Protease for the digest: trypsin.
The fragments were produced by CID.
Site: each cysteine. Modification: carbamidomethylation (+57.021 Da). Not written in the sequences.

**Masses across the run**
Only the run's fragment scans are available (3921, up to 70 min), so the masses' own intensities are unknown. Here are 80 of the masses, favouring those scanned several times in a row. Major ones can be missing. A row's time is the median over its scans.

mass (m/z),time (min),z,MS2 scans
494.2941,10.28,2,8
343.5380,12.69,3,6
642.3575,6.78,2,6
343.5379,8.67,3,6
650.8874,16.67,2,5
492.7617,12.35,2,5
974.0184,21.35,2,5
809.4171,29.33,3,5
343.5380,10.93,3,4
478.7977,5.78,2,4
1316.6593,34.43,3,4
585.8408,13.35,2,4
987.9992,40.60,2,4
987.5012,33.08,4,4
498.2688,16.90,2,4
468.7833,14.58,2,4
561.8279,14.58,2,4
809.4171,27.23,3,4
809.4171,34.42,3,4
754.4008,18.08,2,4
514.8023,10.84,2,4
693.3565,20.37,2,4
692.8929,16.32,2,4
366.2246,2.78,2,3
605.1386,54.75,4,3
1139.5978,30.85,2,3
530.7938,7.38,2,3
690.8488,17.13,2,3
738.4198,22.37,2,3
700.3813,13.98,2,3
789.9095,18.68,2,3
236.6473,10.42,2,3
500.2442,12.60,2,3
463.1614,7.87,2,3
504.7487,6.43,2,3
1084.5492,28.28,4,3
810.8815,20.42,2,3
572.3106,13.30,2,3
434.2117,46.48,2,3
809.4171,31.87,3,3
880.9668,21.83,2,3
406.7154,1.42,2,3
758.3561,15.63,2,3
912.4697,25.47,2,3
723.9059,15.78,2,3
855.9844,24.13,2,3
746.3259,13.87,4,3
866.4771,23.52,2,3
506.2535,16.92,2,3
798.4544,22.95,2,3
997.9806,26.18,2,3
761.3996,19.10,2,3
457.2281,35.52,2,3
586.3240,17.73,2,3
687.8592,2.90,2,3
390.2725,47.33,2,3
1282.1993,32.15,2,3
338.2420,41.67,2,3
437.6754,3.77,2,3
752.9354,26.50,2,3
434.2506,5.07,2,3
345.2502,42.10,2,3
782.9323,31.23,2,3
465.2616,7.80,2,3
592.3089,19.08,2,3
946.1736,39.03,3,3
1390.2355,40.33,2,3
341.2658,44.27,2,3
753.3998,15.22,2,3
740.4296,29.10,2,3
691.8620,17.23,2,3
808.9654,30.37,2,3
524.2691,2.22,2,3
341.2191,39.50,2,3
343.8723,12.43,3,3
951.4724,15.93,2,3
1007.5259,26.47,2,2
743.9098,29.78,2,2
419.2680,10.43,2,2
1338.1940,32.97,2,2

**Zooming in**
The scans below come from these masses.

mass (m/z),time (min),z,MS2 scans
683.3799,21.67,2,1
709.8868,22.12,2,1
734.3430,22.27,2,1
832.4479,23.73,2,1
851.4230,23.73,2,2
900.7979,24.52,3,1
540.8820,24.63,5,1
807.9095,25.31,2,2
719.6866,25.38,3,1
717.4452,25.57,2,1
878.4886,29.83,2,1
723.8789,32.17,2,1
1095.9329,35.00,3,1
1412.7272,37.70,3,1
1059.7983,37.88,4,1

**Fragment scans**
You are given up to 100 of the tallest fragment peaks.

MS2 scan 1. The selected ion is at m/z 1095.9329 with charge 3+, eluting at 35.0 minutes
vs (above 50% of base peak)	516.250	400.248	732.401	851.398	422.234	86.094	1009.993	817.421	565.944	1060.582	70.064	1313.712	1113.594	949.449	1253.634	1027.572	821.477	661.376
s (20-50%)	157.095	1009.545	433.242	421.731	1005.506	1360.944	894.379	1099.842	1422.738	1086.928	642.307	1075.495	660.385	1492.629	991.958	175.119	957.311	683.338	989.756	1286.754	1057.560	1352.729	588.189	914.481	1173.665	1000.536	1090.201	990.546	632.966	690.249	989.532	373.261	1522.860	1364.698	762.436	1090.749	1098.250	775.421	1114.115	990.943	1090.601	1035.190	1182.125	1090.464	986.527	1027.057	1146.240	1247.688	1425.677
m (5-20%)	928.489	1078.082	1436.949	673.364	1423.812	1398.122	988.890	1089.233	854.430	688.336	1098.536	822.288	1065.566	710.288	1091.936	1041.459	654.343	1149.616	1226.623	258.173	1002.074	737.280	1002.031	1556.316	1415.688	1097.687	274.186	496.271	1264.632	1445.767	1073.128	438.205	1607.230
Fragment assignments:
m/z 70.06: imm. P
m/z 86.09: imm. L/I
m/z 175.12: y1
m/z 274.19: y2
m/z 373.26: y3
m/z 660.39: y6
m/z 775.42: y7
m/z 851.40: b8
m/z 989.53: y9
m/z 1000.54: b19^2
m/z 1027.06: y19^2
m/z 1060.58: y10
m/z 1113.59: b21^2
m/z 1173.67: y11
m/z 1247.69: b24-17^2
m/z 1286.75: y12
m/z 1313.71: b25^2
m/z 1423.81: y13
m/z 1522.86: y14
m/z 1556.32: b30^2
Rank 1: FGLPSPDHVLGLPVGNYVHLLATIDGVMVVR, 90%

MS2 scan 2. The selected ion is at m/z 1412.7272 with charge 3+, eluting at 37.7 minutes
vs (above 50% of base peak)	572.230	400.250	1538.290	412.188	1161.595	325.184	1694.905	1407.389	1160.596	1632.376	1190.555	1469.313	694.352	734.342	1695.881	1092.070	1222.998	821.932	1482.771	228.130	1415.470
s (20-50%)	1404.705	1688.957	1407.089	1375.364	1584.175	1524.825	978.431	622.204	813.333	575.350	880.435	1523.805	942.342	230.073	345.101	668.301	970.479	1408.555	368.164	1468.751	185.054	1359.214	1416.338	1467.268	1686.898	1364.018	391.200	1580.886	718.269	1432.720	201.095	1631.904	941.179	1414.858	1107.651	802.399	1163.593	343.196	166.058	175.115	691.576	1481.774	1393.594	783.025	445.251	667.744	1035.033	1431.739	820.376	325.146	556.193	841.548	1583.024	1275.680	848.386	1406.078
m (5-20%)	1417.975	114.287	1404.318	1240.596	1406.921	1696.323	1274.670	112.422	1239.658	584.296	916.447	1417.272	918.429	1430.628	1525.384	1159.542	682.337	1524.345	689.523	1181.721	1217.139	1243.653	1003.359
Fragment assignments:
m/z 230.07: b2
m/z 325.18: internal-IQT-18
m/z 343.20: internal-IQT
m/z 345.10: b3
m/z 572.23: b5
m/z 694.35: y6
m/z 718.27: b6-17
m/z 820.38: a7
m/z 848.39: b7
m/z 880.44: y8
m/z 1035.03: y19^2
m/z 1161.60: y11
m/z 1190.56: b10
m/z 1274.67: y12
m/z 1275.68: y12 isotope
m/z 1404.71: b12
m/z 1467.27: y27^2
m/z 1481.77: b26^2
m/z 1523.81: y28^2
m/z 1538.29: b27^2
m/z 1694.91: y31^2
Rank 1: NDDLNYIQTLLTVSLTLHLLQADEHTLPIAADLMTSSR, 90%

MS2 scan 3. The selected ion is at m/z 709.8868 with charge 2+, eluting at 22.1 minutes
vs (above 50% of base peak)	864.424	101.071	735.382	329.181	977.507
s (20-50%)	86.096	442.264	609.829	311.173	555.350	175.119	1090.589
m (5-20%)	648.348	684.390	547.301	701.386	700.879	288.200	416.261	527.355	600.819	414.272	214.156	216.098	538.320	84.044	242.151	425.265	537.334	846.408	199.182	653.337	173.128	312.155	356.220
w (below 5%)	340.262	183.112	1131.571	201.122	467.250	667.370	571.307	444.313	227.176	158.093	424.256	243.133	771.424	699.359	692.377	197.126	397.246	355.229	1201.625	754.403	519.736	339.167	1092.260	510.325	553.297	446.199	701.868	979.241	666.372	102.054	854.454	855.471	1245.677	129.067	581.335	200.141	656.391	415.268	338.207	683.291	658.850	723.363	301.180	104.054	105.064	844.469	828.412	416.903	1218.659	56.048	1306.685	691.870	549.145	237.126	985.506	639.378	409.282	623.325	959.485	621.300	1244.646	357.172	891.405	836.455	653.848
Fragment assignments:
m/z 84.04: imm. E-18
m/z 86.10: imm. L/I
m/z 101.07: imm. Q
m/z 102.05: imm. E
m/z 104.05: imm. M
m/z 158.09: y1-17
m/z 173.13: a2
m/z 175.12: y1
m/z 183.11: b2-18
m/z 199.18: internal-LL-28
m/z 201.12: b2
m/z 214.16: internal-QL-28
m/z 216.10: internal-SQ
m/z 227.18: internal-LL
m/z 242.15: internal-QL
m/z 243.13: internal-LE
m/z 288.20: y2
m/z 311.17: b3-18
m/z 312.16: b3-17
m/z 329.18: b3
m/z 338.21: internal-LLE-18
m/z 356.22: internal-LLE
m/z 414.27: a4
m/z 416.26: y3
m/z 424.26: b4-18
m/z 442.26: b4
m/z 527.36: a5
m/z 537.33: b5-18
m/z 538.32: b5-17
m/z 547.30: y4
m/z 555.35: b5
m/z 600.82: y10-18^2
m/z 609.83: y10^2
m/z 648.35: y5
m/z 653.34: y11^2
m/z 667.37: b6-17
m/z 684.39: b6
m/z 700.88: prec-18^2
m/z 701.39: prec-18^2 isotope
m/z 735.38: y6
m/z 754.40: b7-17
m/z 771.42: b7
m/z 846.41: y7-18
m/z 854.45: b8-18
m/z 864.42: y7
m/z 959.49: y8-18
m/z 977.51: y8
m/z 985.51: b9-18
m/z 1090.59: y9
m/z 1131.57: b10
m/z 1201.63: y10-17
m/z 1218.66: y10
m/z 1244.65: b11
Rank 1: LSQLLESTMQIR, 99%

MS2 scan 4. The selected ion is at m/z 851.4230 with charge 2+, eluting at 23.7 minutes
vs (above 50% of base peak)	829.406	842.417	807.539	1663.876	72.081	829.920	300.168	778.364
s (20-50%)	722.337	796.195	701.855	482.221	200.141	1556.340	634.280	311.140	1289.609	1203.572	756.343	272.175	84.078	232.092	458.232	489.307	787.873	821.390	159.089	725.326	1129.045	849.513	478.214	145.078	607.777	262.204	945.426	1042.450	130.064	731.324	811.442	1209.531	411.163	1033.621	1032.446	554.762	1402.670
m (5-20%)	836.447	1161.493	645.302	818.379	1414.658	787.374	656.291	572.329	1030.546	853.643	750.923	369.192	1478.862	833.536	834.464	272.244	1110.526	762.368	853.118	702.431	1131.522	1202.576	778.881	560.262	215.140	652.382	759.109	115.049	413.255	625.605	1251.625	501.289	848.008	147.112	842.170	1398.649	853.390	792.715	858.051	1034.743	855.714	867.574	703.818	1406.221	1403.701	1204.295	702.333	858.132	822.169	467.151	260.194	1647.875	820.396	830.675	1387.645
Fragment assignments:
m/z 72.08: imm. V
m/z 147.11: y1
m/z 159.09: a1
m/z 260.19: y2
m/z 272.18: a2
m/z 300.17: b2
m/z 413.26: b3
m/z 645.30: y13^2
m/z 652.38: b6-18
m/z 701.86: y14^2
m/z 787.37: y7
m/z 842.42: prec-18^2
m/z 945.43: y9
m/z 1032.45: y10
m/z 1131.52: y11
m/z 1202.58: y12
m/z 1289.61: y13
m/z 1402.67: y14
Rank 1: WLLSAVSASGTTETLK with a potassium ion in place of a proton (+37.956 Da); the site is not settled, 90%

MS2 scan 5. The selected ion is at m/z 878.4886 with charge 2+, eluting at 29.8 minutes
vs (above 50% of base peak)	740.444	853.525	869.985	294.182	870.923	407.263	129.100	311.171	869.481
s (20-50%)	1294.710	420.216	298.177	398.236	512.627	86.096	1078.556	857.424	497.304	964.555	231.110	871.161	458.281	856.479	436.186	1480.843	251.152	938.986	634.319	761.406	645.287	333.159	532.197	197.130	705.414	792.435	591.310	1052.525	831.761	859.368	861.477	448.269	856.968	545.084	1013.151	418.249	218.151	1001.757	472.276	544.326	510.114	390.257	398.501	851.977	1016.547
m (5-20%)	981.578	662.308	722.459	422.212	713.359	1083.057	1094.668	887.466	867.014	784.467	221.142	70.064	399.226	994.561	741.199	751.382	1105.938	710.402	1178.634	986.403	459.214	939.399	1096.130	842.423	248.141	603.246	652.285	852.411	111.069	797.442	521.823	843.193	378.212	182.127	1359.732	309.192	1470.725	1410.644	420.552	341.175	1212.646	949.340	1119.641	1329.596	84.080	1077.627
Fragment assignments:
m/z 70.06: imm. P
m/z 84.08: imm. K-17
m/z 86.10: imm. L/I
m/z 129.10: y1-18
m/z 248.14: a2
m/z 294.18: y2
m/z 333.16: b3
m/z 407.26: y3
m/z 532.20: b5-17
m/z 544.33: y4
m/z 634.32: a6
m/z 645.29: b6-17
m/z 662.31: b6
m/z 740.44: y6
m/z 853.53: y7
m/z 869.48: prec-18^2
m/z 869.99: prec-17^2
m/z 964.56: y8-17
m/z 981.58: y8
m/z 1016.55: b9
m/z 1077.63: y9-17
m/z 1094.67: y9
m/z 1212.65: b11
m/z 1480.84: y13
Rank 1: QFGSELLQLPVHLFK, 99%

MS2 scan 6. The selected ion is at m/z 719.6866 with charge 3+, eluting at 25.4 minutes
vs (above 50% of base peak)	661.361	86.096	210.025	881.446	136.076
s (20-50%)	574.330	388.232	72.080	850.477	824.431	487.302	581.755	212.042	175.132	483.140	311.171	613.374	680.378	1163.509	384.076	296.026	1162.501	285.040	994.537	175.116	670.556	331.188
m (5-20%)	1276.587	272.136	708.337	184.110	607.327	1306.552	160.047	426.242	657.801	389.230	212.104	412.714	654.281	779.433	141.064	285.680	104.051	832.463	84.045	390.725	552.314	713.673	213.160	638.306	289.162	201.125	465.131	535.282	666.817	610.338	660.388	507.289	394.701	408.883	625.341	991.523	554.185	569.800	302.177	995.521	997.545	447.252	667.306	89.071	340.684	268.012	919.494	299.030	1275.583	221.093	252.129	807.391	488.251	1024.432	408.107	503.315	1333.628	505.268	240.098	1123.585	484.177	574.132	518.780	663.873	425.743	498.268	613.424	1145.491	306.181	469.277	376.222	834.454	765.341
Fragment assignments: none made
Rank 1: no peptide assigned

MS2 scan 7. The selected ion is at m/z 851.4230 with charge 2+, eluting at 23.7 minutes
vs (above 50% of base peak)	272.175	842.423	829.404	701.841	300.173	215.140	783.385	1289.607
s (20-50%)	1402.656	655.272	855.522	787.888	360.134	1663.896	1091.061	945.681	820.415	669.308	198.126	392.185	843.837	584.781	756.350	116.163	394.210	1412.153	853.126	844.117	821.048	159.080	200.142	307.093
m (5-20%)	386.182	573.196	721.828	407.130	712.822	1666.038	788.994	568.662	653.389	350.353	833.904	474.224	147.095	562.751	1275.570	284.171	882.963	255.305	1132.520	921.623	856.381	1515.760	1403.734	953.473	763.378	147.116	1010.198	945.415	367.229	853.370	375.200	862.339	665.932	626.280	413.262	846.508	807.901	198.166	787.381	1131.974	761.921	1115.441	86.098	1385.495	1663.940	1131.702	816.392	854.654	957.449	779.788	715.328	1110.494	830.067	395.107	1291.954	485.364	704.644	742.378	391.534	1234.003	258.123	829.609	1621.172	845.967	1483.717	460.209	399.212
Fragment assignments: none made
Rank 1: none found

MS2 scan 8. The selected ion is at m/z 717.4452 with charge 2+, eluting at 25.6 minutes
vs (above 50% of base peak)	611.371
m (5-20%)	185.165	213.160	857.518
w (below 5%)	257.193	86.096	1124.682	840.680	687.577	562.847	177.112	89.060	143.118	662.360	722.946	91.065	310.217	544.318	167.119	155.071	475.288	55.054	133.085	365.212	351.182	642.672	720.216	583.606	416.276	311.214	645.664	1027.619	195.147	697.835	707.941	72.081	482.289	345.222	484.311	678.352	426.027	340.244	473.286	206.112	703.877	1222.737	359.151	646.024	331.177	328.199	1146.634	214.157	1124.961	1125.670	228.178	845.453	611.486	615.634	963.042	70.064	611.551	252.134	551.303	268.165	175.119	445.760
Fragment assignments:
m/z 70.06: imm. P
m/z 72.08: imm. V
m/z 86.10: imm. L/I
m/z 175.12: y1
m/z 185.17: a2
m/z 195.15: b2-18
m/z 213.16: b2
m/z 252.13: internal-PPG
m/z 268.17: internal-PGI
m/z 310.22: b3
m/z 328.20: y3-17
m/z 345.22: y3
m/z 473.29: y4
m/z 544.32: y5
m/z 562.85: y11^2
m/z 611.37: y12^2
m/z 857.52: y8
m/z 1027.62: y10
m/z 1124.68: y11
Rank 1: VIPPGITIVAQAVR, 99%

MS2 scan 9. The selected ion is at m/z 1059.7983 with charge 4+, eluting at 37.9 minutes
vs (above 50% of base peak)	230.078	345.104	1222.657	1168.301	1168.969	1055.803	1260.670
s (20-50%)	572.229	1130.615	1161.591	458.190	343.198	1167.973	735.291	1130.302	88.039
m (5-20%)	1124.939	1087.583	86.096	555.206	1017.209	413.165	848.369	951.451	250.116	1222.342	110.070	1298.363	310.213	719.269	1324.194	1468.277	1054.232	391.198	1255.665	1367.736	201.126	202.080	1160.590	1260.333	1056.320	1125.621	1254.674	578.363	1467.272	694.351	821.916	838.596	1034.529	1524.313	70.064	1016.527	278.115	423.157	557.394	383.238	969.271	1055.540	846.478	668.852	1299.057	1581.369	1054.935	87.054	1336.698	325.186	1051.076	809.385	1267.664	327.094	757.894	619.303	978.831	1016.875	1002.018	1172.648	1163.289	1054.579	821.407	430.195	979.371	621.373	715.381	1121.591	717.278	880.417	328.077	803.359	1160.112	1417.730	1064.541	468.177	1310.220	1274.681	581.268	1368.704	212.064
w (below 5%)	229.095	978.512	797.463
Same neutral mass as scan 2, in a different charge state and at about the same time. The peaks in common include that scan's b3, b5, b7, y6, y8, y11, y12 and y27^2.
Fragment assignments:
m/z 70.06: imm. P
m/z 86.10: imm. L/I
m/z 87.05: a1
m/z 88.04: imm. D
m/z 110.07: imm. H
m/z 202.08: a2
m/z 212.06: b2-18
m/z 230.08: b2
m/z 325.19: internal-IQT-18
m/z 327.09: b3-18
m/z 328.08: b3-17
m/z 343.20: internal-IQT
m/z 345.10: b3
m/z 391.20: internal-LNY
m/z 430.20: a4
m/z 458.19: b4
m/z 555.21: b5-17
m/z 572.23: b5
m/z 581.27: y5
m/z 694.35: y6
m/z 717.28: b6-18
m/z 735.29: b6
m/z 809.39: y7
m/z 821.41: y15^2
m/z 821.92: y15^2 isotope
m/z 848.37: b7
m/z 880.42: y8
m/z 951.45: y9
m/z 978.51: y27^3
m/z 1055.54: prec-17^4
m/z 1064.54: y10
m/z 1087.58: y30^3
m/z 1160.11: y21^2
m/z 1161.59: y11
m/z 1167.97: y32^3
m/z 1168.30: y32^3 isotope
m/z 1222.34: y33^3
m/z 1260.33: y34^3
m/z 1274.68: y12
m/z 1467.27: y27^2
Rank 1: NDDLNYIQTLLTVSLTLHLLQADEHTLPIAADLMTSSR, 90%

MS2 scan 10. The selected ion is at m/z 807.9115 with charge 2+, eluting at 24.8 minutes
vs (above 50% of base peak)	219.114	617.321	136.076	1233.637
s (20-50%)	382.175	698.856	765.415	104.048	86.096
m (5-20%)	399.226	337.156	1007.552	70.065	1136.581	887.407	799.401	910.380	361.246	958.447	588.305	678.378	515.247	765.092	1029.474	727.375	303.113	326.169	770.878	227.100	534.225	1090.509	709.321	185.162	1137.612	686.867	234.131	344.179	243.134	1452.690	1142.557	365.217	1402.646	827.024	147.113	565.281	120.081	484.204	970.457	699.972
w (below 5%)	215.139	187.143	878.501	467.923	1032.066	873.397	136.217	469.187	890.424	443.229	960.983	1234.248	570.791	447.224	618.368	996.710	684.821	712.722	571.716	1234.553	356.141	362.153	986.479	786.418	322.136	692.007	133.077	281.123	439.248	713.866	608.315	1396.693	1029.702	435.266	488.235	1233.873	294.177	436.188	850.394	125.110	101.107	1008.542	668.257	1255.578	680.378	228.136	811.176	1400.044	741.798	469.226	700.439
Fragment assignments:
m/z 70.07: imm. P
m/z 86.10: imm. L/I
m/z 101.11: imm. K
m/z 120.08: imm. F
m/z 136.08: imm. Y
m/z 147.11: y1
m/z 187.14: internal-LT-28
m/z 215.14: internal-LT
m/z 219.11: b2
m/z 243.13: internal-EI
m/z 361.25: y3
m/z 382.18: b3
m/z 469.23: internal-PEEI
m/z 608.32: y11-18^2
m/z 617.32: y11^2
m/z 678.38: y6
m/z 698.86: y12^2
m/z 765.42: y7
m/z 799.40: prec-17^2
m/z 850.39: b7
m/z 878.50: y8
m/z 1007.55: y9
m/z 1136.58: y10
m/z 1233.64: y11
m/z 1396.69: y12
Rank 1: AFYPEEISSMVLTK, 99%

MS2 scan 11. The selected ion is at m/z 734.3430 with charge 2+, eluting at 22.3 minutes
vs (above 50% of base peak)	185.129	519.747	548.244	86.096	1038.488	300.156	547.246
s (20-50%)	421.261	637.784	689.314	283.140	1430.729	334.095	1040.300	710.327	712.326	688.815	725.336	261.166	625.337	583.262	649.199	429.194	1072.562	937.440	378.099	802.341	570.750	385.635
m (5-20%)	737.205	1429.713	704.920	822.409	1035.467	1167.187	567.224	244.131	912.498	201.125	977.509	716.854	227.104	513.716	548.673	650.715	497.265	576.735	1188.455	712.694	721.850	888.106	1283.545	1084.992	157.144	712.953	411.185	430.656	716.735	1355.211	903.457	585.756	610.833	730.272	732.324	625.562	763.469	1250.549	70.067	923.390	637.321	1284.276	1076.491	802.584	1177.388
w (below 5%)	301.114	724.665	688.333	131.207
Fragment assignments:
m/z 70.07: imm. P
m/z 86.10: imm. L/I
m/z 185.13: b2
m/z 300.16: b3
m/z 411.19: b4-18
m/z 421.26: y3
m/z 429.19: b4
m/z 519.75: y8^2
m/z 725.34: prec-17^2
m/z 1038.49: y8
Rank 1: IADEPEFEDFVR picked at isotope +1, 35% / something else, 65%

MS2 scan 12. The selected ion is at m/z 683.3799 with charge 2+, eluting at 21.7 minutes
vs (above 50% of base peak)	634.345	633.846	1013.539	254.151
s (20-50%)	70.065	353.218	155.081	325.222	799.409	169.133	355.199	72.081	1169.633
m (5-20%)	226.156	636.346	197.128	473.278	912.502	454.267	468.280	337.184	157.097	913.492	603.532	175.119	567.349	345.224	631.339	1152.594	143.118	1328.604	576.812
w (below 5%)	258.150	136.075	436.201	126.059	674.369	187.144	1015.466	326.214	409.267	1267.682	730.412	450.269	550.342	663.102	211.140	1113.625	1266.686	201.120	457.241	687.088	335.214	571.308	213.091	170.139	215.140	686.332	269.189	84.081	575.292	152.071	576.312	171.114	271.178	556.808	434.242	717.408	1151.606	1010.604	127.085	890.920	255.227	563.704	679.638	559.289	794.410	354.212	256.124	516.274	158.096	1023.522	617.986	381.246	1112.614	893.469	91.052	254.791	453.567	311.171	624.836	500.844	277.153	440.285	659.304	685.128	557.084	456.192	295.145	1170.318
Fragment assignments:
m/z 70.07: imm. P
m/z 72.08: imm. V
m/z 127.09: internal-PG-28
m/z 136.08: imm. Y
m/z 143.12: internal-GL-28
m/z 155.08: internal-PG
m/z 157.10: internal-GV
m/z 169.13: a2
m/z 171.11: internal-GL
m/z 175.12: y1
m/z 187.14: internal-TL-28
m/z 197.13: b2
m/z 215.14: internal-TL
m/z 226.16: a3
m/z 254.15: b3
m/z 271.18: y2-17
m/z 277.15: internal-LY
m/z 325.22: a4
m/z 345.22: y3
m/z 353.22: b4
m/z 355.20: internal-PGVT
m/z 454.27: b5
m/z 468.28: internal-PGVTL
m/z 473.28: y4
m/z 556.81: y9^2
m/z 567.35: b6
m/z 576.31: y10-18^2
m/z 576.81: y10-17^2
m/z 624.84: y11-18^2
m/z 633.85: y11^2
m/z 634.35: y11^2 isotope
m/z 636.35: y5
m/z 674.37: prec-18^2
m/z 730.41: b7
m/z 799.41: y6
m/z 893.47: b8
m/z 912.50: y7
m/z 1013.54: y8
m/z 1112.61: y9
m/z 1151.61: y10-18
m/z 1152.59: y10-17
m/z 1169.63: y10
m/z 1266.69: y11
m/z 1267.68: y11 isotope
Rank 1: VPGVTLYYQGLR, 99%

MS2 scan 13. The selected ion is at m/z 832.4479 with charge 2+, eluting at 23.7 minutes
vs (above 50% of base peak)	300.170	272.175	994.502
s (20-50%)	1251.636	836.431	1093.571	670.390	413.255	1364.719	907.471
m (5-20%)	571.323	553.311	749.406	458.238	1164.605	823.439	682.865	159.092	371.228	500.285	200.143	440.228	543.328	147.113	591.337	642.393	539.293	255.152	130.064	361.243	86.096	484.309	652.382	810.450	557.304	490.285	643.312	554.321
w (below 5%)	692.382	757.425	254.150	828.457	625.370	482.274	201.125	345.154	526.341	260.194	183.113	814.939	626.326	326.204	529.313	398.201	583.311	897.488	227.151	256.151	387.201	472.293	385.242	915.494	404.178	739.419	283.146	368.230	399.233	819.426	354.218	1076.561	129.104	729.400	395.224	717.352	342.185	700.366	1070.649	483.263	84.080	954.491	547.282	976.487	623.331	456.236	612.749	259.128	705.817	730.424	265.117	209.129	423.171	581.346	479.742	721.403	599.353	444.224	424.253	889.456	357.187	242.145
Compared with scan 4, the neutral mass is about 37.95 Da lighter. The peaks in common include scan 4's b2, b3, y1 and y2. Shifted by that mass: that scan's y7 to 749.41, y9 to 907.47, y10 to 994.50, y11 to 1093.57, y12 to 1164.61.
Fragment assignments:
m/z 84.08: imm. K-17
m/z 86.10: imm. L/I
m/z 147.11: y1
m/z 159.09: imm. W
m/z 260.19: y2
m/z 272.18: a2
m/z 300.17: b2
m/z 361.24: y3
m/z 371.23: internal-LSAV
m/z 385.24: internal-LLSA
m/z 413.26: b3
m/z 472.29: a4
m/z 482.27: b4-18
m/z 490.29: y4
m/z 500.29: b4
m/z 543.33: a5
m/z 547.28: y11^2
m/z 553.31: b5-18
m/z 571.32: b5
m/z 591.34: y5
m/z 626.33: y13^2
m/z 642.39: a6
m/z 652.38: b6-18
m/z 670.39: b6
m/z 682.87: y14^2
m/z 692.38: y6
m/z 749.41: y7
m/z 757.43: b7
m/z 810.45: b8-18
m/z 823.44: prec-18^2
m/z 828.46: b8
m/z 836.43: y8
m/z 889.46: y9-18
m/z 897.49: b9-18
m/z 907.47: y9
m/z 915.49: b9
m/z 954.49: b10-18
m/z 976.49: y10-18
m/z 994.50: y10
m/z 1093.57: y11
m/z 1164.61: y12
m/z 1251.64: y13
m/z 1364.72: y14
Rank 1: WLLSAVSASGTTETLK, 98%

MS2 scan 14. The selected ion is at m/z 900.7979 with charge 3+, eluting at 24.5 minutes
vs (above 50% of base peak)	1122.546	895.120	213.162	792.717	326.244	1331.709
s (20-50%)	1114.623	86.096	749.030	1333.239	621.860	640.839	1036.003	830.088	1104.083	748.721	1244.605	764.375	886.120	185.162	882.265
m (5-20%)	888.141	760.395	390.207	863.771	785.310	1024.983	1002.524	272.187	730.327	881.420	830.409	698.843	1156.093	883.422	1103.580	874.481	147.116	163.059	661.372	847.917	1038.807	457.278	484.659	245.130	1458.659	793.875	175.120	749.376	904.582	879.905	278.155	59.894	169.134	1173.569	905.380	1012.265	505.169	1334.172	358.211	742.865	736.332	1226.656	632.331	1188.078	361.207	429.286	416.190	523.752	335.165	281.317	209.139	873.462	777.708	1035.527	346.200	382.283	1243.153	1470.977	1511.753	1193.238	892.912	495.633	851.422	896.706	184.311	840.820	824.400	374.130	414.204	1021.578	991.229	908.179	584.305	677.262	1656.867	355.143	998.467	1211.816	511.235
Fragment assignments:
m/z 86.10: imm. L/I
m/z 175.12: y1
m/z 185.16: a2
m/z 213.16: b2
m/z 326.24: b3
m/z 390.21: y4
m/z 429.29: a4
m/z 457.28: b4
m/z 621.86: y11^2
m/z 760.40: y7
m/z 793.88: b14^2
m/z 847.92: y15^2
m/z 873.46: y8
m/z 895.12: prec-17^3
m/z 1035.53: b18^2
m/z 1114.62: y10
m/z 1122.55: y20^2
m/z 1156.09: b20^2
m/z 1188.08: y21^2
m/z 1244.61: y22^2
m/z 1458.66: b13
Rank 1: IVLMPVHTDADIDKIQLEIQAGSR + a potassium ion in place of a proton (+37.956 Da) (site open), 40% / something else, 60%

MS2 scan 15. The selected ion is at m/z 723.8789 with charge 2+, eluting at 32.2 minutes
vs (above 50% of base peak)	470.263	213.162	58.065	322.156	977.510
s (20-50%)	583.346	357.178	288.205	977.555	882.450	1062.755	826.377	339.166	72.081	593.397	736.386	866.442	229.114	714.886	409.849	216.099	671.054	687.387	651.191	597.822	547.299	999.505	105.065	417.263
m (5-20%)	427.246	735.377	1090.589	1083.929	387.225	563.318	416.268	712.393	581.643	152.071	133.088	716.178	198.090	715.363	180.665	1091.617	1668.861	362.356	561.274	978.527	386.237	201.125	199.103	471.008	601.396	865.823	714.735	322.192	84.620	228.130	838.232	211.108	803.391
Relative to scan 3, this peptide measures about 27.98 Da heavier. Recurring here: scan 3's y2, y3, y4, y6, y8 and y9. Moved by the same mass: that scan's b5 to 583.35.
Fragment assignments:
m/z 201.13: a2
m/z 211.11: b2-18
m/z 229.11: b2
m/z 288.21: y2
m/z 339.17: b3-18
m/z 357.18: b3
m/z 416.27: y3
m/z 470.26: b4
m/z 547.30: y4
m/z 583.35: b5
m/z 712.39: b6
m/z 714.89: prec-18^2
m/z 715.36: prec-17^2
m/z 735.38: y6
m/z 882.45: b8-18
m/z 977.51: y8
m/z 1090.59: y9
Rank 1: [+27.9949]-LSQLLESTMQIR, 90%

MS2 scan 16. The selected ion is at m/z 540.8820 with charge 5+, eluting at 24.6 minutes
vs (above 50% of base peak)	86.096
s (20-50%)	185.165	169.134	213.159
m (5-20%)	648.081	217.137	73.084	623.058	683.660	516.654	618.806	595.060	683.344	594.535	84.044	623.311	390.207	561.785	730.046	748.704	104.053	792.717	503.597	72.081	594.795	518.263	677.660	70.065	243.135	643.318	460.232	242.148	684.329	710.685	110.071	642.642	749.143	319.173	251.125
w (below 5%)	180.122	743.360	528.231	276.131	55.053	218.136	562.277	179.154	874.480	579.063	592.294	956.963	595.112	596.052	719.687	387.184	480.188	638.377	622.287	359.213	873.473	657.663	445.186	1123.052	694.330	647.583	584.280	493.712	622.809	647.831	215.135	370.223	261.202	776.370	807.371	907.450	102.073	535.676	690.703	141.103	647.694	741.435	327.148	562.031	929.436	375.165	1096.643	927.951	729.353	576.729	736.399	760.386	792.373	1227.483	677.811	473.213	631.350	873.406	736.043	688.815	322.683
Fragment assignments:
m/z 70.07: imm. P
m/z 72.08: imm. V
m/z 84.04: imm. E-18
m/z 86.10: imm. L/I
m/z 104.05: imm. M
m/z 110.07: imm. H
m/z 185.17: a2
m/z 213.16: b2
m/z 251.13: y5-17^2
m/z 319.17: y3
m/z 390.21: y4
m/z 518.26: y5
m/z 631.35: y6
m/z 683.34: y18^3
m/z 743.36: y7-17
m/z 748.70: y20^3
m/z 760.39: y7
m/z 792.37: y21^3
m/z 873.47: y8
Rank 1: IVLMPVHTDADIDKIQLEIQAGSR, carrying a potassium ion in place of a proton (+37.956 Da) at an undetermined site, 40% / something else, 60%

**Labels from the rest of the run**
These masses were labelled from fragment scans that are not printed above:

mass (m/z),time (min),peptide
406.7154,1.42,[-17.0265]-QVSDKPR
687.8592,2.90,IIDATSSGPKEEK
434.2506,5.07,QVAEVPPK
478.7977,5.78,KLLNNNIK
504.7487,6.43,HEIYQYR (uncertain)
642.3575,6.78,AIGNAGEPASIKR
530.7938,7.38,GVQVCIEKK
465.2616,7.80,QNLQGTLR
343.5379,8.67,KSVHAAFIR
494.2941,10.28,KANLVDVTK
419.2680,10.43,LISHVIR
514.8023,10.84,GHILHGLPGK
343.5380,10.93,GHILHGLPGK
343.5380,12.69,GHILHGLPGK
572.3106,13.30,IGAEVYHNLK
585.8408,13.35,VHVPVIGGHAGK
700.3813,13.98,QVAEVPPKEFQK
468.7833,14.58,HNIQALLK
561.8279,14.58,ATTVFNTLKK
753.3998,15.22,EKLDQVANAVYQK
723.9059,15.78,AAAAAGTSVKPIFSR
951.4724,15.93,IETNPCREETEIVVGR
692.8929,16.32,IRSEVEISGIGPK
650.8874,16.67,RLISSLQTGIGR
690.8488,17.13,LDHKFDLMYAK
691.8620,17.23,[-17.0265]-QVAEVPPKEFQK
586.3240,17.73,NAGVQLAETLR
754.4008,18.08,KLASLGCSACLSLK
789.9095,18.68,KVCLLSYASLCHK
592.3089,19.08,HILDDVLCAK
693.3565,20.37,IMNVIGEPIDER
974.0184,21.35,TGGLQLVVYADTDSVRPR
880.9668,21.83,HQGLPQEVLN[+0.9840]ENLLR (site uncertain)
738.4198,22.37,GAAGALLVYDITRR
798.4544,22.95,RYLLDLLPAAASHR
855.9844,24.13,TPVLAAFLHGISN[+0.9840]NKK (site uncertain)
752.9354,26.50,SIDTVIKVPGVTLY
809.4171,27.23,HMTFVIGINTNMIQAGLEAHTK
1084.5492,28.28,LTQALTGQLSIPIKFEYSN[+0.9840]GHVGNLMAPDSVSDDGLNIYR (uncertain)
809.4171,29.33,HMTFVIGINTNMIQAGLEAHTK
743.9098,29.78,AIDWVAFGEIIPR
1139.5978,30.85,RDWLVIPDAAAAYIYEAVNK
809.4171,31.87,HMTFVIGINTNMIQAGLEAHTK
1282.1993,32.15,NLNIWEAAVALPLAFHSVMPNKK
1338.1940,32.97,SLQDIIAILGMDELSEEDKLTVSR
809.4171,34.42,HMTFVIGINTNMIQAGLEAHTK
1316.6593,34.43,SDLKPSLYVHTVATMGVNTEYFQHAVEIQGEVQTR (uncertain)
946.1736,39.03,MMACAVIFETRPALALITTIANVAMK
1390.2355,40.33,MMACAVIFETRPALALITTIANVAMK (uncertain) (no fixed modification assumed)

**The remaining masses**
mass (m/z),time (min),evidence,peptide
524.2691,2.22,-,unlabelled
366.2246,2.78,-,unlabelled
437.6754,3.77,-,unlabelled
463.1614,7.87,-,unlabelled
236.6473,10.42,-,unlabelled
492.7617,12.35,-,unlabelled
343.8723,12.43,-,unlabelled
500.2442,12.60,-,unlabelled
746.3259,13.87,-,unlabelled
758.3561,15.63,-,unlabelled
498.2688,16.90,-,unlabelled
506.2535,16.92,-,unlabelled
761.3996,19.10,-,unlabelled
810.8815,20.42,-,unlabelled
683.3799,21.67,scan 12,VPGVTLYYQGLR
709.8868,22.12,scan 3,LSQLLESTMQIR
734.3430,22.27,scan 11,IADEPEFEDFVR picked at isotope +1 (only a guess)
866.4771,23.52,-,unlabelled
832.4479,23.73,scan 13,WLLSAVSASGTTETLK
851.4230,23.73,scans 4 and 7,WLLSAVSASGTTETLK with a potassium ion in place of a proton (+37.956 Da); the site is not settled
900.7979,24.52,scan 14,IVLMPVHTDADIDKIQLEIQAGSR with a potassium ion in place of a proton (+37.956 Da); the site is not settled (only a guess)
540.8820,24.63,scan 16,IVLMPVHTDADIDKIQLEIQAGSR + a potassium ion in place of a proton (+37.956 Da) (site open) (only a guess)
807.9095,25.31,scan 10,AFYPEEISSMVLTK
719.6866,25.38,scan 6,unlabelled
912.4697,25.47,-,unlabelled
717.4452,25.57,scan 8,VIPPGITIVAQAVR
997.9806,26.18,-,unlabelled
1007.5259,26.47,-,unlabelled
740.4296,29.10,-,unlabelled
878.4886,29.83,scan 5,QFGSELLQLPVHLFK
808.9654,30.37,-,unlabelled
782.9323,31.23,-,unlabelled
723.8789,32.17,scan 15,[+27.9949]-LSQLLESTMQIR
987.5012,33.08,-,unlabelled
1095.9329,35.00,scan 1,FGLPSPDHVLGLPVGNYVHLLATIDGVMVVR
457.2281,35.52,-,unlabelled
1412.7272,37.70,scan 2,NDDLNYIQTLLTVSLTLHLLQADEHTLPIAADLMTSSR
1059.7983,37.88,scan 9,NDDLNYIQTLLTVSLTLHLLQADEHTLPIAADLMTSSR
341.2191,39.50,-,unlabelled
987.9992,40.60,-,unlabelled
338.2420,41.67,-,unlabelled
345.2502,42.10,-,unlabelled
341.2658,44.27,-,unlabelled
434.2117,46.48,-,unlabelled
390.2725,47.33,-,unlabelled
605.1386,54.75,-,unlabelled